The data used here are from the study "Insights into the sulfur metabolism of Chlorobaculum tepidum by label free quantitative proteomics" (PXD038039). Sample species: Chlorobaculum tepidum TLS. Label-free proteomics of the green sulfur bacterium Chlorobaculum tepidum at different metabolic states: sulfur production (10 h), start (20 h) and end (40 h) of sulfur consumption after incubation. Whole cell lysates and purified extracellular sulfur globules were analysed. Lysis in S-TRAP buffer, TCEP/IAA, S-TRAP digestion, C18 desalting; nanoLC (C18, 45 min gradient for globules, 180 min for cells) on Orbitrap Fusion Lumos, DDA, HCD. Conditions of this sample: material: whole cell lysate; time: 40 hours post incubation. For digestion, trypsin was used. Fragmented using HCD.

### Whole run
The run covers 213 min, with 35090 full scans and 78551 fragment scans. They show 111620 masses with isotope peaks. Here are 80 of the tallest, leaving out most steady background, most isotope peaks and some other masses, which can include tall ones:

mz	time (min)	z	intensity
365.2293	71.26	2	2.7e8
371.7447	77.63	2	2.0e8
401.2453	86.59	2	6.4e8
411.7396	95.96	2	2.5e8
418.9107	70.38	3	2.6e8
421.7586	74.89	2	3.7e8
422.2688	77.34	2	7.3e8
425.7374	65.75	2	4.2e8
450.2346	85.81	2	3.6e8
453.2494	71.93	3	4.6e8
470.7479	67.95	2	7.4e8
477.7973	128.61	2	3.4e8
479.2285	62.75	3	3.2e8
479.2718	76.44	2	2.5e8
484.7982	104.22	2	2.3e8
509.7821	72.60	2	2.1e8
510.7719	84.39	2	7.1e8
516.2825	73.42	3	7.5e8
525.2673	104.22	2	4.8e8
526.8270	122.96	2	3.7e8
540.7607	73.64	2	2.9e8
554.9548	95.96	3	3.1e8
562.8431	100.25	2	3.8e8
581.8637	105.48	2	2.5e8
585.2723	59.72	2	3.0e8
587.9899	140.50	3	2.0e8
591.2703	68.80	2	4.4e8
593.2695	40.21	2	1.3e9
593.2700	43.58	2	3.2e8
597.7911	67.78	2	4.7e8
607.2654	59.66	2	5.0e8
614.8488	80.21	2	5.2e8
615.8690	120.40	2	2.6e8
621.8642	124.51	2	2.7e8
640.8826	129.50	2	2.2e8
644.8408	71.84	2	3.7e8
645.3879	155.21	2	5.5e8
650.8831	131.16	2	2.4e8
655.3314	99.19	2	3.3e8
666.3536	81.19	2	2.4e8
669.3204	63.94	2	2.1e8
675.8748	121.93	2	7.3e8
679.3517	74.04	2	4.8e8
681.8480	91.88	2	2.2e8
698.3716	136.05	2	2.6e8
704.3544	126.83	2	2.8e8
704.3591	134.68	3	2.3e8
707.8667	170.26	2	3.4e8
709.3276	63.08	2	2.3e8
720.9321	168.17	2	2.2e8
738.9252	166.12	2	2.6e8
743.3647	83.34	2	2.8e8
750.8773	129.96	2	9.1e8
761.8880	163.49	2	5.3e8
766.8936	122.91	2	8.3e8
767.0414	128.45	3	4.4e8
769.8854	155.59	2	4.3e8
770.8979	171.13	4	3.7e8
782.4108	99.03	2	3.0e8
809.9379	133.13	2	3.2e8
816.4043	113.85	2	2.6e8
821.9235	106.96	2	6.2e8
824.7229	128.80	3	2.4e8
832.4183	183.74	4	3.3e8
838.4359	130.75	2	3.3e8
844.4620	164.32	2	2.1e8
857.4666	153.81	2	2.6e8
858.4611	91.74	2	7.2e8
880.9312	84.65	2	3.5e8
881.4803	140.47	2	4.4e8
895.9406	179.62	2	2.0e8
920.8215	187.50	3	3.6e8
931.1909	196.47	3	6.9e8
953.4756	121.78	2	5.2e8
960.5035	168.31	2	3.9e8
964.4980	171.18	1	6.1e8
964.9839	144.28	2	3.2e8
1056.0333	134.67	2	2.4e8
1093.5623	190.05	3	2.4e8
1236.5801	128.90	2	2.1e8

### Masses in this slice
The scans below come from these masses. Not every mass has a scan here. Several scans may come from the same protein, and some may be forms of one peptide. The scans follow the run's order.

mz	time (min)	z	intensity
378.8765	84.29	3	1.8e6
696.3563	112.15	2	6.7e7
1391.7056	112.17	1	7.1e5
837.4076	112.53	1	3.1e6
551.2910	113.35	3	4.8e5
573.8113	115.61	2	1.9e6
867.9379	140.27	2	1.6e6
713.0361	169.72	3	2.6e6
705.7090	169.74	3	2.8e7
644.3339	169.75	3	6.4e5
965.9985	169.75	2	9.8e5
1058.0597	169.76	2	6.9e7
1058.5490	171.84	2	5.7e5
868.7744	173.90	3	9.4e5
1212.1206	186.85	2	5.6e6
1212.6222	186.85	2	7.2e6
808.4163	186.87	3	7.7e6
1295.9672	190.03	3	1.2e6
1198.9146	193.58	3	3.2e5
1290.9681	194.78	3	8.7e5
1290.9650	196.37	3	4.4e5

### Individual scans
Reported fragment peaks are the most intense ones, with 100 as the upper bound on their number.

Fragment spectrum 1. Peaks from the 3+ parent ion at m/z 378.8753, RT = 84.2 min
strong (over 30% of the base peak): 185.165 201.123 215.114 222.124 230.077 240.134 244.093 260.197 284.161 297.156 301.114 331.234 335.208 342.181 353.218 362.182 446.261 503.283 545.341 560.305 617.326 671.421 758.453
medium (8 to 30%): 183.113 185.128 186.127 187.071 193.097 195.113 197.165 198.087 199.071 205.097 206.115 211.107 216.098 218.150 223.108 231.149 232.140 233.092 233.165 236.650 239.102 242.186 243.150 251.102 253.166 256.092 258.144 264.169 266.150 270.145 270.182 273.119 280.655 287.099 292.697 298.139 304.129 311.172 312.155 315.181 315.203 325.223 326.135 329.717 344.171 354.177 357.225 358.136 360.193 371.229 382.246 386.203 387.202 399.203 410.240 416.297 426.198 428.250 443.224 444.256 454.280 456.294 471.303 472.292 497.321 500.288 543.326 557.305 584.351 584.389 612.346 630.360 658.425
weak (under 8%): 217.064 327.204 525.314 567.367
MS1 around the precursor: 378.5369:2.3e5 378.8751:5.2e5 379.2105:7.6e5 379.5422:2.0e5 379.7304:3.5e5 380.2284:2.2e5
Peptide candidates:
#1 EKLFGGGDALK (almost certain, 99%)
Explained peaks: b(3)-H2O (353.218) | b(2)-H2O (240.134) | y(3) (331.234) | y(2) (260.197) | y(7) (617.326) | y(5) (503.283) | y(4) (446.261) | int GGD (230.077) | y(6) (560.305) | int GGDA (301.114) | int GDA (244.093) | b(4)-H2O (500.288) | int GGGD (287.099) | b(3) (371.229) | b(2) (258.144) | b(5)-H2O (557.305) | y(2)-H2O (242.186) | y(4)-H2O (428.250) | y(6)(2+) (280.655)
Likely interfering peptide: M(+15.99)DLSSLRPAK/3 at m/z 378.54, with y(2) (218.150) | y(3) (315.203) | y(4) (471.303) | y(5) (584.389) | y(6) (671.421) | y(7) (758.453)

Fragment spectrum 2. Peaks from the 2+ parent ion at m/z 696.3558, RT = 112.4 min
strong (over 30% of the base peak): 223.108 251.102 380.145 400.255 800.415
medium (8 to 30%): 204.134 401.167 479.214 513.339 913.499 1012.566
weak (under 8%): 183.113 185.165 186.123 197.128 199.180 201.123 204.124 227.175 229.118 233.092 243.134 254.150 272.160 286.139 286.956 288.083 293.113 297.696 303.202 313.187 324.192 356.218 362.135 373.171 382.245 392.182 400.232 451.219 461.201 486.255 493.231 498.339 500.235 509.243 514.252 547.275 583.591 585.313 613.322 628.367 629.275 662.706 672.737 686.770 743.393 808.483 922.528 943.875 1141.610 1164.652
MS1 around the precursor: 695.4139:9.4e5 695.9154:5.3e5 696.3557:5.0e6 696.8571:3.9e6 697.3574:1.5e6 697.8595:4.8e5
Peptide candidates:
#1 SYEVLGDDIPVGK (almost certain, 99%)
Explained peaks: y(4) (400.255) | a(2) (223.108) | b(3) (380.145) | b(2) (251.102) | y(8) (800.415) | y(9) (913.499) | y(2) (204.134) | y(5) (513.339) | b(4) (479.214) | int LGDD (401.167) | y(10) (1012.566) | int EV-CO (201.123) | int EV (229.118) | y(6) (628.367) | int YE (293.113) | y(4)-H2O (382.245) | y(11) (1141.610) | y(7) (743.393) | y(2)-H2O (186.123) | y(3) (303.202) | int GDD (288.083) | int PV (197.128) | int PVG (254.150) | int LGD (286.139) | a(4) (451.219) | int YEV (392.182) | b(4)-H2O (461.201) | b(3)-H2O (362.135) | b(2)-H2O (233.092)

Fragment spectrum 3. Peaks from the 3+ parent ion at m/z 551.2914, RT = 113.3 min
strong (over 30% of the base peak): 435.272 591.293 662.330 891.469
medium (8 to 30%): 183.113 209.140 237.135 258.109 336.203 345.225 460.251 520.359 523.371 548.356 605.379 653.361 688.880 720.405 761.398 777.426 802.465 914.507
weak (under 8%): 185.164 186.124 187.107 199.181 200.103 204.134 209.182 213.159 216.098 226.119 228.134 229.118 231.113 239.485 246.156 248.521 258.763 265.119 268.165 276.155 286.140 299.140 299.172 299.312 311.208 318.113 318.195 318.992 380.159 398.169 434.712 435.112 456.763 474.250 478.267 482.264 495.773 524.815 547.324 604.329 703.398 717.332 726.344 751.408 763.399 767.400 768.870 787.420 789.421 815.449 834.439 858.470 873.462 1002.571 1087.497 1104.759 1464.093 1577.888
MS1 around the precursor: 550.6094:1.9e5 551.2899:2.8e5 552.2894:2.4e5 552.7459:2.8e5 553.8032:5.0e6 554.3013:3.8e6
Peptide candidates:
#1 HVVVIGDGNVAMDVAR (almost certain, 99%)
Explained peaks: y(6) (662.330) | y(5) (591.293) | b(9) (891.469) | b(4) (435.272) | y(3) (345.225) | y(4) (460.251) | b(5) (548.356) | b(3) (336.203) | b(2) (237.135) | y(7) (761.398) | b(7) (720.405) | a(2) (209.140) | b(8) (777.426) | b(6) (605.379) | a(5) (520.359) | y(2) (246.156) | b(10)(2+) (495.773) | b(9)-H2O (873.462) | b(3)-H2O (318.195) | int AMD (318.113) | int IGD (286.140) | int VI (213.159) | int VI-CO (185.164)

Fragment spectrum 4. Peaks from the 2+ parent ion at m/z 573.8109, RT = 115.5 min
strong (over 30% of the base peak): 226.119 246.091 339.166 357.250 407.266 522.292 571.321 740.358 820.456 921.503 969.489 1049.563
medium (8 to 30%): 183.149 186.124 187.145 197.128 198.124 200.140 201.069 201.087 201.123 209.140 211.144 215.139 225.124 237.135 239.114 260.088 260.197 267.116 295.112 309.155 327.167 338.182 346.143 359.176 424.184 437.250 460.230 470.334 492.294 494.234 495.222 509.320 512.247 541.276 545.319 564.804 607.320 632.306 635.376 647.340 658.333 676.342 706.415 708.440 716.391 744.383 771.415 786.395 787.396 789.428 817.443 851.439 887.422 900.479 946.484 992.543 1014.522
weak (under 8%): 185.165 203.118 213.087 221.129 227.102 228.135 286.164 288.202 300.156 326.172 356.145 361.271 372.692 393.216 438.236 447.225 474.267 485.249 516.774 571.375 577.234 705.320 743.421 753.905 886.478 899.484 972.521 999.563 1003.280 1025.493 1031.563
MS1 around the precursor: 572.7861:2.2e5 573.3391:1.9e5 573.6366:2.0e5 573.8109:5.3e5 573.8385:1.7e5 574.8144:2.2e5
Peptide candidates:
#1 PGATNAIDFLK (almost certain, 99%)
Explained peaks: y(10) (1049.563) | y(8) (921.503) | b(8) (740.358) | y(4) (522.292) | y(7) (820.456) | b(3) (226.119) | y(3) (407.266) | y(9) (992.543) | y(2) (260.197) | b(7)-H2O (607.320) | y(5) (635.376) | b(6) (512.247) | y(6) (706.415) | b(4)-H2O (309.155) | b(4) (327.167) | b(6)-NH3 (495.222) | parent-H2O(2+) (564.804) | b(9) (887.422) | b(5)-NH3 (424.184) | a(3) (198.124) | b(6)-H2O (494.234) | int AID (300.156) | y(10)-NH3(2+) (516.774) | int AIDF (447.225)

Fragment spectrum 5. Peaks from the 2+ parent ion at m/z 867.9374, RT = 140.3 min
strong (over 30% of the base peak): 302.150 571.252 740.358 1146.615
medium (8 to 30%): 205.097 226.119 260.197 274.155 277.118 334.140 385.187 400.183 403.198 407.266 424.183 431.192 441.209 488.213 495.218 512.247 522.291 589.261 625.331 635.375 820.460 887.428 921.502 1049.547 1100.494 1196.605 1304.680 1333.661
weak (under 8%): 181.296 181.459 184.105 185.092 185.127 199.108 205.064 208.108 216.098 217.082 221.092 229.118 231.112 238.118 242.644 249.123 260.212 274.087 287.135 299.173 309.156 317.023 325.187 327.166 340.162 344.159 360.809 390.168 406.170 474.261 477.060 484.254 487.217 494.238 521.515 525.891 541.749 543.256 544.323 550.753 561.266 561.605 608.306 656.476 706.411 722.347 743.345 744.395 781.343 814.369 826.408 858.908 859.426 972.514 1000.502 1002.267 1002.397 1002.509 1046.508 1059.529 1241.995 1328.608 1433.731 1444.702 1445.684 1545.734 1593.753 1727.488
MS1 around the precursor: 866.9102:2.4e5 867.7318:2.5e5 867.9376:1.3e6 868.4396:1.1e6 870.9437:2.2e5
Against scan 4, the neutral mass is about 588.25 Da heavier. The peaks in common include that scan's y(2), y(3), y(4), y(5), y(6), y(7) and y(8). Shifted by that mass: scan 4's b(3) to 814.369 (b(9) here), b(6) to 1100.494 (b(12) here), b(8) to 1328.608 (b(14) here).
Peptide candidates:
#1 PGFEGTPGATNAIDFLK (almost certain, 99%)
Explained peaks: y(11) (1146.615) | b(3) (302.150) | b(6)-H2O (571.252) | b(4) (431.192) | y(13) (1304.680) | int PGATNA (512.247) | y(4) (522.291) | a(4) (403.198) | int GF (205.097) | b(6) (589.261) | a(3) (274.155) | y(5) (635.375) | int FE (277.118) | int PGATN (441.209) | y(2) (260.197) | int GFE (334.140) | y(8) (921.502) | y(3) (407.266) | y(7) (820.460) | b(5) (488.213) | int PGA (226.119) | b(12) (1100.494) | a(6) (561.266) | int TPGA (327.166) | b(14) (1328.608) | int FE-CO (249.123) | parent-NH3(2+) (859.426) | y(14) (1433.731) | b(9) (814.369) | int TN (216.098) | int ATN (287.135) | y(6) (706.411) | int NAI (299.173) | int ID (229.118) | int TP (199.108) | int AI (185.127)

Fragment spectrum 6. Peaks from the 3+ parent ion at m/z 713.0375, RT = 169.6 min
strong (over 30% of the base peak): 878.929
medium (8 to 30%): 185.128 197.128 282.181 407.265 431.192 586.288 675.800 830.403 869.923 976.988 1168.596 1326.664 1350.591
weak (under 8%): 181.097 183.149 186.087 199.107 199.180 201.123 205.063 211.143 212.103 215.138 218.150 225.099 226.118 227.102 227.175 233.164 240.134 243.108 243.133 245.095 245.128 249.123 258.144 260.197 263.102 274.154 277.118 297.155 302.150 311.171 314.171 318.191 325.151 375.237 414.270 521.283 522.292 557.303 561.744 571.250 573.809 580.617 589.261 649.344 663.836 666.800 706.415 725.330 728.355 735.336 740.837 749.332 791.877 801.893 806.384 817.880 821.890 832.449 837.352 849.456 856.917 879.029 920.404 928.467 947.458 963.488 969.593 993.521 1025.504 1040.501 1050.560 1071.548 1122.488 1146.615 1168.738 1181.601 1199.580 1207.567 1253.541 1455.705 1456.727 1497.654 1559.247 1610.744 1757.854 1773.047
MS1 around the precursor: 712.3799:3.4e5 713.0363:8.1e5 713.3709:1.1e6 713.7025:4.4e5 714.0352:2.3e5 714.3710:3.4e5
Peptide candidates: none found

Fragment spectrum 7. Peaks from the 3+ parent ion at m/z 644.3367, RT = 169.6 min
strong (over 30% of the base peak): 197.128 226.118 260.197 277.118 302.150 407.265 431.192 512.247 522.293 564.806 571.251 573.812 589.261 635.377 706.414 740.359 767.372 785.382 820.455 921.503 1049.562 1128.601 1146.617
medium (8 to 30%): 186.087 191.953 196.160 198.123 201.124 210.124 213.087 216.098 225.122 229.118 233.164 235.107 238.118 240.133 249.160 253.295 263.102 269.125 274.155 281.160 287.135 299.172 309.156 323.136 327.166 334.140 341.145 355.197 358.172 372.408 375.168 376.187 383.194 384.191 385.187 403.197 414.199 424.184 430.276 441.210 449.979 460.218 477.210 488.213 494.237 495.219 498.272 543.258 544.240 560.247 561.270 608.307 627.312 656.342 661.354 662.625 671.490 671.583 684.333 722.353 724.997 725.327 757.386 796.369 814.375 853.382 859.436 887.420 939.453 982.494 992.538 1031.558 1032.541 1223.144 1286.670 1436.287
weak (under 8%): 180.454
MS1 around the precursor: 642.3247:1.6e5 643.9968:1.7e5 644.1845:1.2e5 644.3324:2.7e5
Against scan 5, the neutral mass is about 196.13 Da heavier. Recurring here: that scan's y(2), y(3), y(4), y(5), y(6), y(7), y(8) and y(11). Shifted by that mass: scan 5's b(3) to 498.272 (b(5) here), b(4) to 627.312 (b(6) here), b(5) to 684.333 (b(7) here), b(6) to 785.382 (b(8) here).
Peptide candidates:
#1 PVPGFEGTPGATNAIDFLK (almost certain, 99%)
Explained peaks: int PGFE (431.192) | y(11) (1146.617) | y(10) (1049.562) | int PGF (302.150) | b(2) (197.128) | y(11)(2+) (573.812) | y(5) (635.377) | y(7) (820.455) | y(6) (706.414) | y(4) (522.293) | y(8) (921.503) | y(3) (407.265) | y(2) (260.197) | int PGFEGT (589.261) | y(11)-H2O(2+) (564.806) | b(8) (785.382) | b(8)-H2O (767.372) | y(11)-H2O (1128.601) | int PGATNA (512.247) | int FE (277.118) | int PGA (226.118) | int PGFEG (488.213) | b(7) (684.333) | y(9) (992.538) | int IDF (376.187) | b(5) (498.272) | b(10) (939.453) | b(6) (627.312) | int GFE (334.140) | int NA (186.087) | int TN (216.098) | int ATN (287.135) | int DF-CO (235.107) | y(10)-NH3 (1032.541) | y(10)-H2O (1031.558) | a(8) (757.386) | int TPGA (327.166) | int PGATN (441.210) | y(13)-H2O (1286.670) | int ATNA (358.172) | int NAI (299.172) | int ATN-H2O (269.125) | int DF (263.102) | a(7) (656.342) | int ID (229.118) | int ID-CO (201.124) | int NAID (414.199)

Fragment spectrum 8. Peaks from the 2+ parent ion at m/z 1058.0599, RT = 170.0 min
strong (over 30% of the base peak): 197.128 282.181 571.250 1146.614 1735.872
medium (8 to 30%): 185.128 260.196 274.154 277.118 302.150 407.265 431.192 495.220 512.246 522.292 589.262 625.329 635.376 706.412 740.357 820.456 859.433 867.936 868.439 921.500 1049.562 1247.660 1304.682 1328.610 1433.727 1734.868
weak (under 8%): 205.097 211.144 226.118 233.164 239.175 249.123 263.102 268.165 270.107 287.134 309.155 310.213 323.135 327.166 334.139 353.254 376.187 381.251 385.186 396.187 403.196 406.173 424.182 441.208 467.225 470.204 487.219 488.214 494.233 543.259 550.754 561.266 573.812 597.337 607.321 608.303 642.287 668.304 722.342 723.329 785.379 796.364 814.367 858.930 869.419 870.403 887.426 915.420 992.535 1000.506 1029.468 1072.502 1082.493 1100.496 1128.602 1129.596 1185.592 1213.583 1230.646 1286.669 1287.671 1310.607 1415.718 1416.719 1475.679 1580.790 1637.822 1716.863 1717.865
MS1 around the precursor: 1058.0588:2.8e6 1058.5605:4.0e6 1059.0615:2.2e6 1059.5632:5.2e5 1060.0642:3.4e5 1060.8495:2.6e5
Compared with scan 7, the neutral mass is about 184.12 Da heavier. The two peak together, so the shorter may have broken off the longer in the ion source. Shared peaks include that scan's y(5), y(6), y(7), y(8), y(9), y(10), y(11) and y(11)(2+). Shifted by that mass: scan 7's b(2) to 381.251 (b(4) here).
Peptide candidates:
#1 ALPVPGFEGTPGATNAIDFLK (almost certain, 99%)
Explained peaks: y(11) (1146.614) | b(3) (282.181) | y(17) isotope (1735.872) | int PV (197.128) | y(17) (1734.868) | int PGFE (431.192) | y(13) (1304.682) | int PGF (302.150) | int PGFEGT (589.262) | int PGATNA (512.246) | y(17)(2+) isotope (868.439) | b(2) (185.128) | y(4) (522.292) | y(3) (407.265) | y(17)(2+) (867.936) | y(8) (921.500) | y(17)-H2O(2+) isotope (859.433) | int FE (277.118) | y(12) (1247.660) | y(10) (1049.562) | y(2) (260.196) | y(14) (1433.727) | y(7) (820.456) | y(5) (635.376) | y(6) (706.412) | y(17)-H2O(2+) (858.930) | y(11)-NH3 (1129.596) | int PGATN (441.208) | int PGFEG (488.214) | y(11)(2+) (573.812) | int TPGA (327.166) | y(11)-H2O (1128.602) | int GFE (334.139) | y(9) (992.535) | int PGA (226.118) | y(17)-H2O isotope (1717.865) | y(13)-H2O isotope (1287.671) | a(4) (353.254) | y(17)-H2O (1716.863) | y(13)-H2O (1286.669) | int ATN (287.134) | int DF (263.102) | int GF (205.097) | int LP (211.144) | y(14)-H2O isotope (1416.719) | int IDF (376.187) | b(4) (381.251) | y(15) (1580.790) | y(14)-H2O (1415.718) | y(16) (1637.822) | int LPV (310.213) | y(12)-NH3 (1230.646) | int FE-CO (249.123)

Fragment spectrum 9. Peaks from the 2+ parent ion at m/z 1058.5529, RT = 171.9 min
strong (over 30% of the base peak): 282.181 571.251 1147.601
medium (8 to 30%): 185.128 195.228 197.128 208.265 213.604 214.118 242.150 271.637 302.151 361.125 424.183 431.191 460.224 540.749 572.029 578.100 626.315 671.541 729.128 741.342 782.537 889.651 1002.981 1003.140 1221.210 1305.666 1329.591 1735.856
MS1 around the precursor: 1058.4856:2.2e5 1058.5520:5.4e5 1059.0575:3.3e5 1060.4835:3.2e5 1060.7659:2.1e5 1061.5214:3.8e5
Compared with scan 8, this peptide measures about 0.99 Da heavier. Shared peaks include that scan's b(2) and b(3). Moved by the same mass: that scan's y(11) to 1147.601, y(13) to 1305.666, y(17) to 1735.856.
Peptide candidates:
#1 ALPVPGFEGTPGATN(+0.98)AIDFLK (more likely than not, 70%)
Explained peaks: y(11) (1147.601) | b(3) (282.181) | y(17) (1735.856) | b(2) (185.128) | y(13) (1305.666) | int PGFE (431.191) | int PGF (302.151)

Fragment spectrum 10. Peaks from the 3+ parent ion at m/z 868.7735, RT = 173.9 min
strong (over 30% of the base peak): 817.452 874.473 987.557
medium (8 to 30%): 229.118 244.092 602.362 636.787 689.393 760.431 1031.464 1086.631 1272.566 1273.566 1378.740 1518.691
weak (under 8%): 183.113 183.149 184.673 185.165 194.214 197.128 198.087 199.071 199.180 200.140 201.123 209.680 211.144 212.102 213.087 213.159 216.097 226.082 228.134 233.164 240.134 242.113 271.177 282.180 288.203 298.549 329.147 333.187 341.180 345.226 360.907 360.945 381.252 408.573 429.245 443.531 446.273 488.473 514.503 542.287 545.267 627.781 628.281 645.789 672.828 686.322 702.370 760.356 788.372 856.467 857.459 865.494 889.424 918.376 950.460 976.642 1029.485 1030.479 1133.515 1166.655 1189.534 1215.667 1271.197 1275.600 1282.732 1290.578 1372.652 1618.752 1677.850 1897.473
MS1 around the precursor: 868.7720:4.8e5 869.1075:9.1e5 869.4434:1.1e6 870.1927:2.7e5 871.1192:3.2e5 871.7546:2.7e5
Peptide candidates:
#1 NEGTTMHFLTGTVEVLGGASGVTGLR (almost certain, 99%)
Explained peaks: y(10) (874.473) | y(11) (987.557) | y(9) (817.452) | y(7) (689.393) | y(6) (602.362) | b(12)-H2O isotope (1273.566) | b(2) (244.092) | int VE (229.118) | b(12)-H2O(2+) (636.787) | b(12)-H2O (1272.566) | b(9) (1031.464) | y(12) (1086.631) | b(14) (1518.691) | y(8) (760.431) | b(12) (1290.578) | int TV (201.123) | y(13) (1215.667) | a(2) (216.097) | b(8) (918.376) | int VL (213.159) | b(13)-H2O(2+) (686.322) | y(4) (446.273) | y(3) (345.226) | y(10)-H2O (856.467) | int TV-H2O (183.113) | b(12)(2+) (645.789) | int VL-CO (185.165) | b(2)-H2O (226.082) | b(11) (1189.534) | y(4)-NH3 (429.245) | int LGG (228.134) | y(2)-NH3 (271.177) | y(2) (288.203)

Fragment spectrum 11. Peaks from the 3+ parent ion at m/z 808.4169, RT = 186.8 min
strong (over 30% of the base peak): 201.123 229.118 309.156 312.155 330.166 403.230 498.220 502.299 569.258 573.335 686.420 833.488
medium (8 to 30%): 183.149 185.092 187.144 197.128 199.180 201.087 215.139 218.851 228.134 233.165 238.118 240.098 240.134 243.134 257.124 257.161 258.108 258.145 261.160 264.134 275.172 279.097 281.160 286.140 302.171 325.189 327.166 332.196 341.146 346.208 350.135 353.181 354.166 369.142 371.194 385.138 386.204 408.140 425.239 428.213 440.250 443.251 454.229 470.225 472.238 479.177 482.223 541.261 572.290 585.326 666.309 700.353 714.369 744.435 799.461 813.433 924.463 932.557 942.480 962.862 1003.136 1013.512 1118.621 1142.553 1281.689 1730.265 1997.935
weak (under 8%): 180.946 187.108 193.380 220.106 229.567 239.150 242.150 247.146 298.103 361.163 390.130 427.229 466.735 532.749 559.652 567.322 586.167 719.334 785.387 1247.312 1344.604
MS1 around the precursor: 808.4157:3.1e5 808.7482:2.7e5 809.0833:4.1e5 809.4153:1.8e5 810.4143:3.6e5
Peptide candidates:
#1 DITLEQLEAEYDAVFIAVGAQK (almost certain, 99%)
Explained peaks: y(8) (833.488) | y(6) (573.335) | a(2) (201.123) | y(4) (403.230) | y(5) (502.299) | y(7) (686.420) | b(3)-H2O (312.155) | b(3) (330.166) | b(2) (229.118) | y(3) (346.208) | int YD (279.097) | int FI-CO (233.165) | y(9) (932.557) | int LE (243.134) | int EA (201.087) | y(2)-NH3 (258.145) | y(2) (275.172) | b(7) (813.433) | int LEQ (371.194) | y(2)-H2O (257.161) | b(9) (1013.512) | int FI (261.160) | b(6) (700.353) | b(10) (1142.553) | int IT (215.139) | int IT-CO (187.144) | b(4)-H2O (425.239) | int LEQ-H2O (353.181) | int EQ (258.108) | int AVG (228.134) | int DAV (286.140) | y(4)-NH3 (386.204) | b(8) (942.480) | b(4) (443.251) | int TLEQ (472.238) | int IT-H2O (197.128) | int EQ-H2O (240.098) | int EYD (408.140) | int YDA (350.135) | y(12) (1281.689) | b(8)-H2O (924.463) | y(11) (1118.621) | b(5) (572.290) | int GAQ (257.124) | int FIA (332.196) | a(3) (302.171) | int AEYD (479.177) | int VF (247.146) | int EYD-H2O (390.130) | int QL (242.150)

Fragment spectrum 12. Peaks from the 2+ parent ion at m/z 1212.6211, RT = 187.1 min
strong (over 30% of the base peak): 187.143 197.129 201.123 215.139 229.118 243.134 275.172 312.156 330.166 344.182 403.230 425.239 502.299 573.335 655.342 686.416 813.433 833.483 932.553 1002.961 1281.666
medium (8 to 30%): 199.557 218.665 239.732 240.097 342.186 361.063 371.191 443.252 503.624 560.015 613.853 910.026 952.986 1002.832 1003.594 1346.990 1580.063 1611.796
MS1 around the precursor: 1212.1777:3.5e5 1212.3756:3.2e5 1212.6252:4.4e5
Peptide candidates:
#1 DITLEQLEAEYDAVFIAVGAQK isolated at M+1 (almost certain, 99%)
Explained peaks: y(6) (573.335) | y(4) (403.230) | b(3)-H2O (312.156) | b(3) (330.166) | y(8) (833.483) | y(5) (502.299) | b(4)-H2O (425.239) | a(2) (201.123) | y(7) (686.416) | int IT-H2O (197.129) | b(2) (229.118) | int LE (243.134) | int TLE (344.182) | y(2) (275.172) | int IT-CO (187.143) | int IT (215.139) | b(7) (813.433) | y(9) (932.553) | b(4) (443.252) | y(10) (1003.594) | int LEQ (371.191)

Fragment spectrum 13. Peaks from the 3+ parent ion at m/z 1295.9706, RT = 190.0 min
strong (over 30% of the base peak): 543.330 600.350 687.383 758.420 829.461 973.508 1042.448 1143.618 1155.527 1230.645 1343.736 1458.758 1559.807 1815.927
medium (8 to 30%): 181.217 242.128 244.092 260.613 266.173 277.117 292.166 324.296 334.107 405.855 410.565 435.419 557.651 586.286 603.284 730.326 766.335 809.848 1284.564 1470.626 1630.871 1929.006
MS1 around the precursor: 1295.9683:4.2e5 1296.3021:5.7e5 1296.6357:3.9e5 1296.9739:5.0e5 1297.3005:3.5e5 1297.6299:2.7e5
Peptide candidates:
#1 YKSNGESFEIEADM(+15.99)VVAAIGQATDLSGLGSAASGPWLK (almost certain, 99%)
Explained peaks: y(10) (973.508) | y(12) (1143.618) | y(13) (1230.645) | y(6) (687.383) | y(5) (600.350) | y(19) (1815.927) | y(15) (1458.758) | y(4) (543.330) | y(14) (1343.736) | y(16) (1559.807) | y(7) (758.420) | b(10) (1155.527) | b(9) (1042.448) | y(8) (829.461) | int ADM(+15.99) (334.107) | y(20) (1929.006) | b(11) (1284.564) | b(7) (766.335) | b(13) (1470.626) | b(2) (292.166) | int FE (277.117)

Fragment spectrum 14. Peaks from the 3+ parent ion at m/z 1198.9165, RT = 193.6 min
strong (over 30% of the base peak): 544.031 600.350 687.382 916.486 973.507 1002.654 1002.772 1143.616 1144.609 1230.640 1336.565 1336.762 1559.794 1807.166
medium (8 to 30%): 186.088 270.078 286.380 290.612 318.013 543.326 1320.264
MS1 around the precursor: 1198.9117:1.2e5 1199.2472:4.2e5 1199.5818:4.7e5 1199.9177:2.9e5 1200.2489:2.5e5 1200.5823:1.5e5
Compared with scan 13, the neutral mass is about 291.16 Da lighter. The peaks in common include scan 13's y(4), y(5), y(6), y(10), y(12), y(13) and y(16).
Peptide candidates:
#1 SNGESFEIEADM(+15.99)VVAAIGQATDLSGLGSAASGPWLK (about even, 60%)
Explained peaks: y(10) (973.507) | y(12) isotope (1144.609) | y(6) (687.382) | y(13) (1230.640) | y(5) (600.350) | y(12) (1143.616) | y(9) (916.486) | y(16) (1559.794) | y(4) (543.326) | int GQ (186.088)

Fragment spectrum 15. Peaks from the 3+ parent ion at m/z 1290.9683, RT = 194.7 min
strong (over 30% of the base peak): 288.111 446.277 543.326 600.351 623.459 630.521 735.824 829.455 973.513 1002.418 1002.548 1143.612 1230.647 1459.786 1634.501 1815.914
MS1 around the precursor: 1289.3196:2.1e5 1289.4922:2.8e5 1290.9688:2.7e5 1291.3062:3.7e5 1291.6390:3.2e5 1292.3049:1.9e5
Peptide candidates:
#1 YKSNGESFEIEADMVVAAIGQATDLSGLGSAASGPWLK isolated at M+1 (about even, 60%)
Explained peaks: y(10) (973.513) | y(13) (1230.647) | y(4) (543.326) | y(12) (1143.612) | y(8) (829.455) | y(5) (600.351) | y(19) (1815.914) | b(13)(2+) (735.824) | y(3) (446.277)

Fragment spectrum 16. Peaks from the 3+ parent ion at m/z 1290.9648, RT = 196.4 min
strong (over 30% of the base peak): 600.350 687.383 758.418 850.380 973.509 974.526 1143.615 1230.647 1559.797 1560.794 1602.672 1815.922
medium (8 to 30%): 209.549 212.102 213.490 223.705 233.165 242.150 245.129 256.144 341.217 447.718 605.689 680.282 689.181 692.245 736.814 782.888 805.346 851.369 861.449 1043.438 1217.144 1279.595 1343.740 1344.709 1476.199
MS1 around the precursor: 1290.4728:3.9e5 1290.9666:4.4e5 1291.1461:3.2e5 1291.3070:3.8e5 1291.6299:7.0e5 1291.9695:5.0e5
Relative to scan 13, the neutral mass is about 15.02 Da lighter. Recurring here: that scan's y(6), y(7), y(10), y(12), y(13), y(14), y(16) and y(19).
Peptide candidates:
#1 YKSN(+0.98)GESFEIEADMVVAAIGQATDLSGLGSAASGPWLK (more likely than not, 75%)
Explained peaks: y(10) (973.509) | y(13) (1230.647) | y(7) (758.418) | y(12) (1143.615) | y(5) (600.350) | y(19) (1815.922) | y(16) isotope (1560.794) | y(6) (687.383) | b(14) (1602.672) | y(16) (1559.797) | b(9) (1043.438) | b(6) (680.282) | y(14) (1343.740) | b(15)(2+) (851.369) | int VVAA (341.217) | int VAA (242.150)

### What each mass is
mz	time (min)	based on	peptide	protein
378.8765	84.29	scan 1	EKLFGGGDALK	Iron-sulfur cluster-binding protein, gltD family (Q8KAB6)
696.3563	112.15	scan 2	SYEVLGDDIPVGK	Iron-sulfur cluster-binding protein, gltD family (Q8KAB6)
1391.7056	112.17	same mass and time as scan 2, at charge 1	SYEVLGDDIPVGK	Iron-sulfur cluster-binding protein, gltD family (Q8KAB6)
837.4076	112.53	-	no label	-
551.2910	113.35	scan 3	HVVVIGDGNVAMDVAR	Iron-sulfur cluster-binding protein, gltD family (Q8KAB6)
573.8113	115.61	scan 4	PGATNAIDFLK	Iron-sulfur cluster-binding protein, gltD family (Q8KAB6)
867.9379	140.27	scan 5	PGFEGTPGATNAIDFLK	Iron-sulfur cluster-binding protein, gltD family (Q8KAB6)
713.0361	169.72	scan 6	no label	-
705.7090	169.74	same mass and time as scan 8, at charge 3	ALPVPGFEGTPGATNAIDFLK	Iron-sulfur cluster-binding protein, gltD family (Q8KAB6)
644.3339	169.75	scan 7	PVPGFEGTPGATNAIDFLK	Iron-sulfur cluster-binding protein, gltD family (Q8KAB6)
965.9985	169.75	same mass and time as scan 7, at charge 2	PVPGFEGTPGATNAIDFLK	Iron-sulfur cluster-binding protein, gltD family (Q8KAB6)
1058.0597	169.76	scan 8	ALPVPGFEGTPGATNAIDFLK	Iron-sulfur cluster-binding protein, gltD family (Q8KAB6)
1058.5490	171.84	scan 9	ALPVPGFEGTPGATN(+0.98)AIDFLK (uncertain)	Iron-sulfur cluster-binding protein, gltD family (Q8KAB6), if the peptide is right
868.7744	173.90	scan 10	NEGTTMHFLTGTVEVLGGASGVTGLR	Iron-sulfur cluster-binding protein, gltD family (Q8KAB6)
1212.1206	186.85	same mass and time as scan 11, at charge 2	DITLEQLEAEYDAVFIAVGAQK	Iron-sulfur cluster-binding protein, gltD family (Q8KAB6)
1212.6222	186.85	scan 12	DITLEQLEAEYDAVFIAVGAQK isolated at M+1	Iron-sulfur cluster-binding protein, gltD family (Q8KAB6)
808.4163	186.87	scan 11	DITLEQLEAEYDAVFIAVGAQK	Iron-sulfur cluster-binding protein, gltD family (Q8KAB6)
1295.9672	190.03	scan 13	YKSNGESFEIEADM(+15.99)VVAAIGQATDLSGLGSAASGPWLK	Iron-sulfur cluster-binding protein, gltD family (Q8KAB6)
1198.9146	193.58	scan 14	SNGESFEIEADM(+15.99)VVAAIGQATDLSGLGSAASGPWLK (uncertain)	Iron-sulfur cluster-binding protein, gltD family (Q8KAB6), if the peptide is right
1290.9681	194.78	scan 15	YKSNGESFEIEADMVVAAIGQATDLSGLGSAASGPWLK isolated at M+1 (uncertain)	Iron-sulfur cluster-binding protein, gltD family (Q8KAB6), if the peptide is right
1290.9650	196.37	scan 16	YKSN(+0.98)GESFEIEADMVVAAIGQATDLSGLGSAASGPWLK (uncertain)	Iron-sulfur cluster-binding protein, gltD family (Q8KAB6), if the peptide is right

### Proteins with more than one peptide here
- Scans 1, 2, 3, 4, 5, 7, 8, 10, 11, 12 and 13: 10 peptides of Iron-sulfur cluster-binding protein, gltD family (CT2247, Q8KAB6). These scans cover residues 218-239, 242-291, 323-348, 371-408 and 419-429 of its 577 residues. Scans 9, 14, 15 and 16 may belong here too.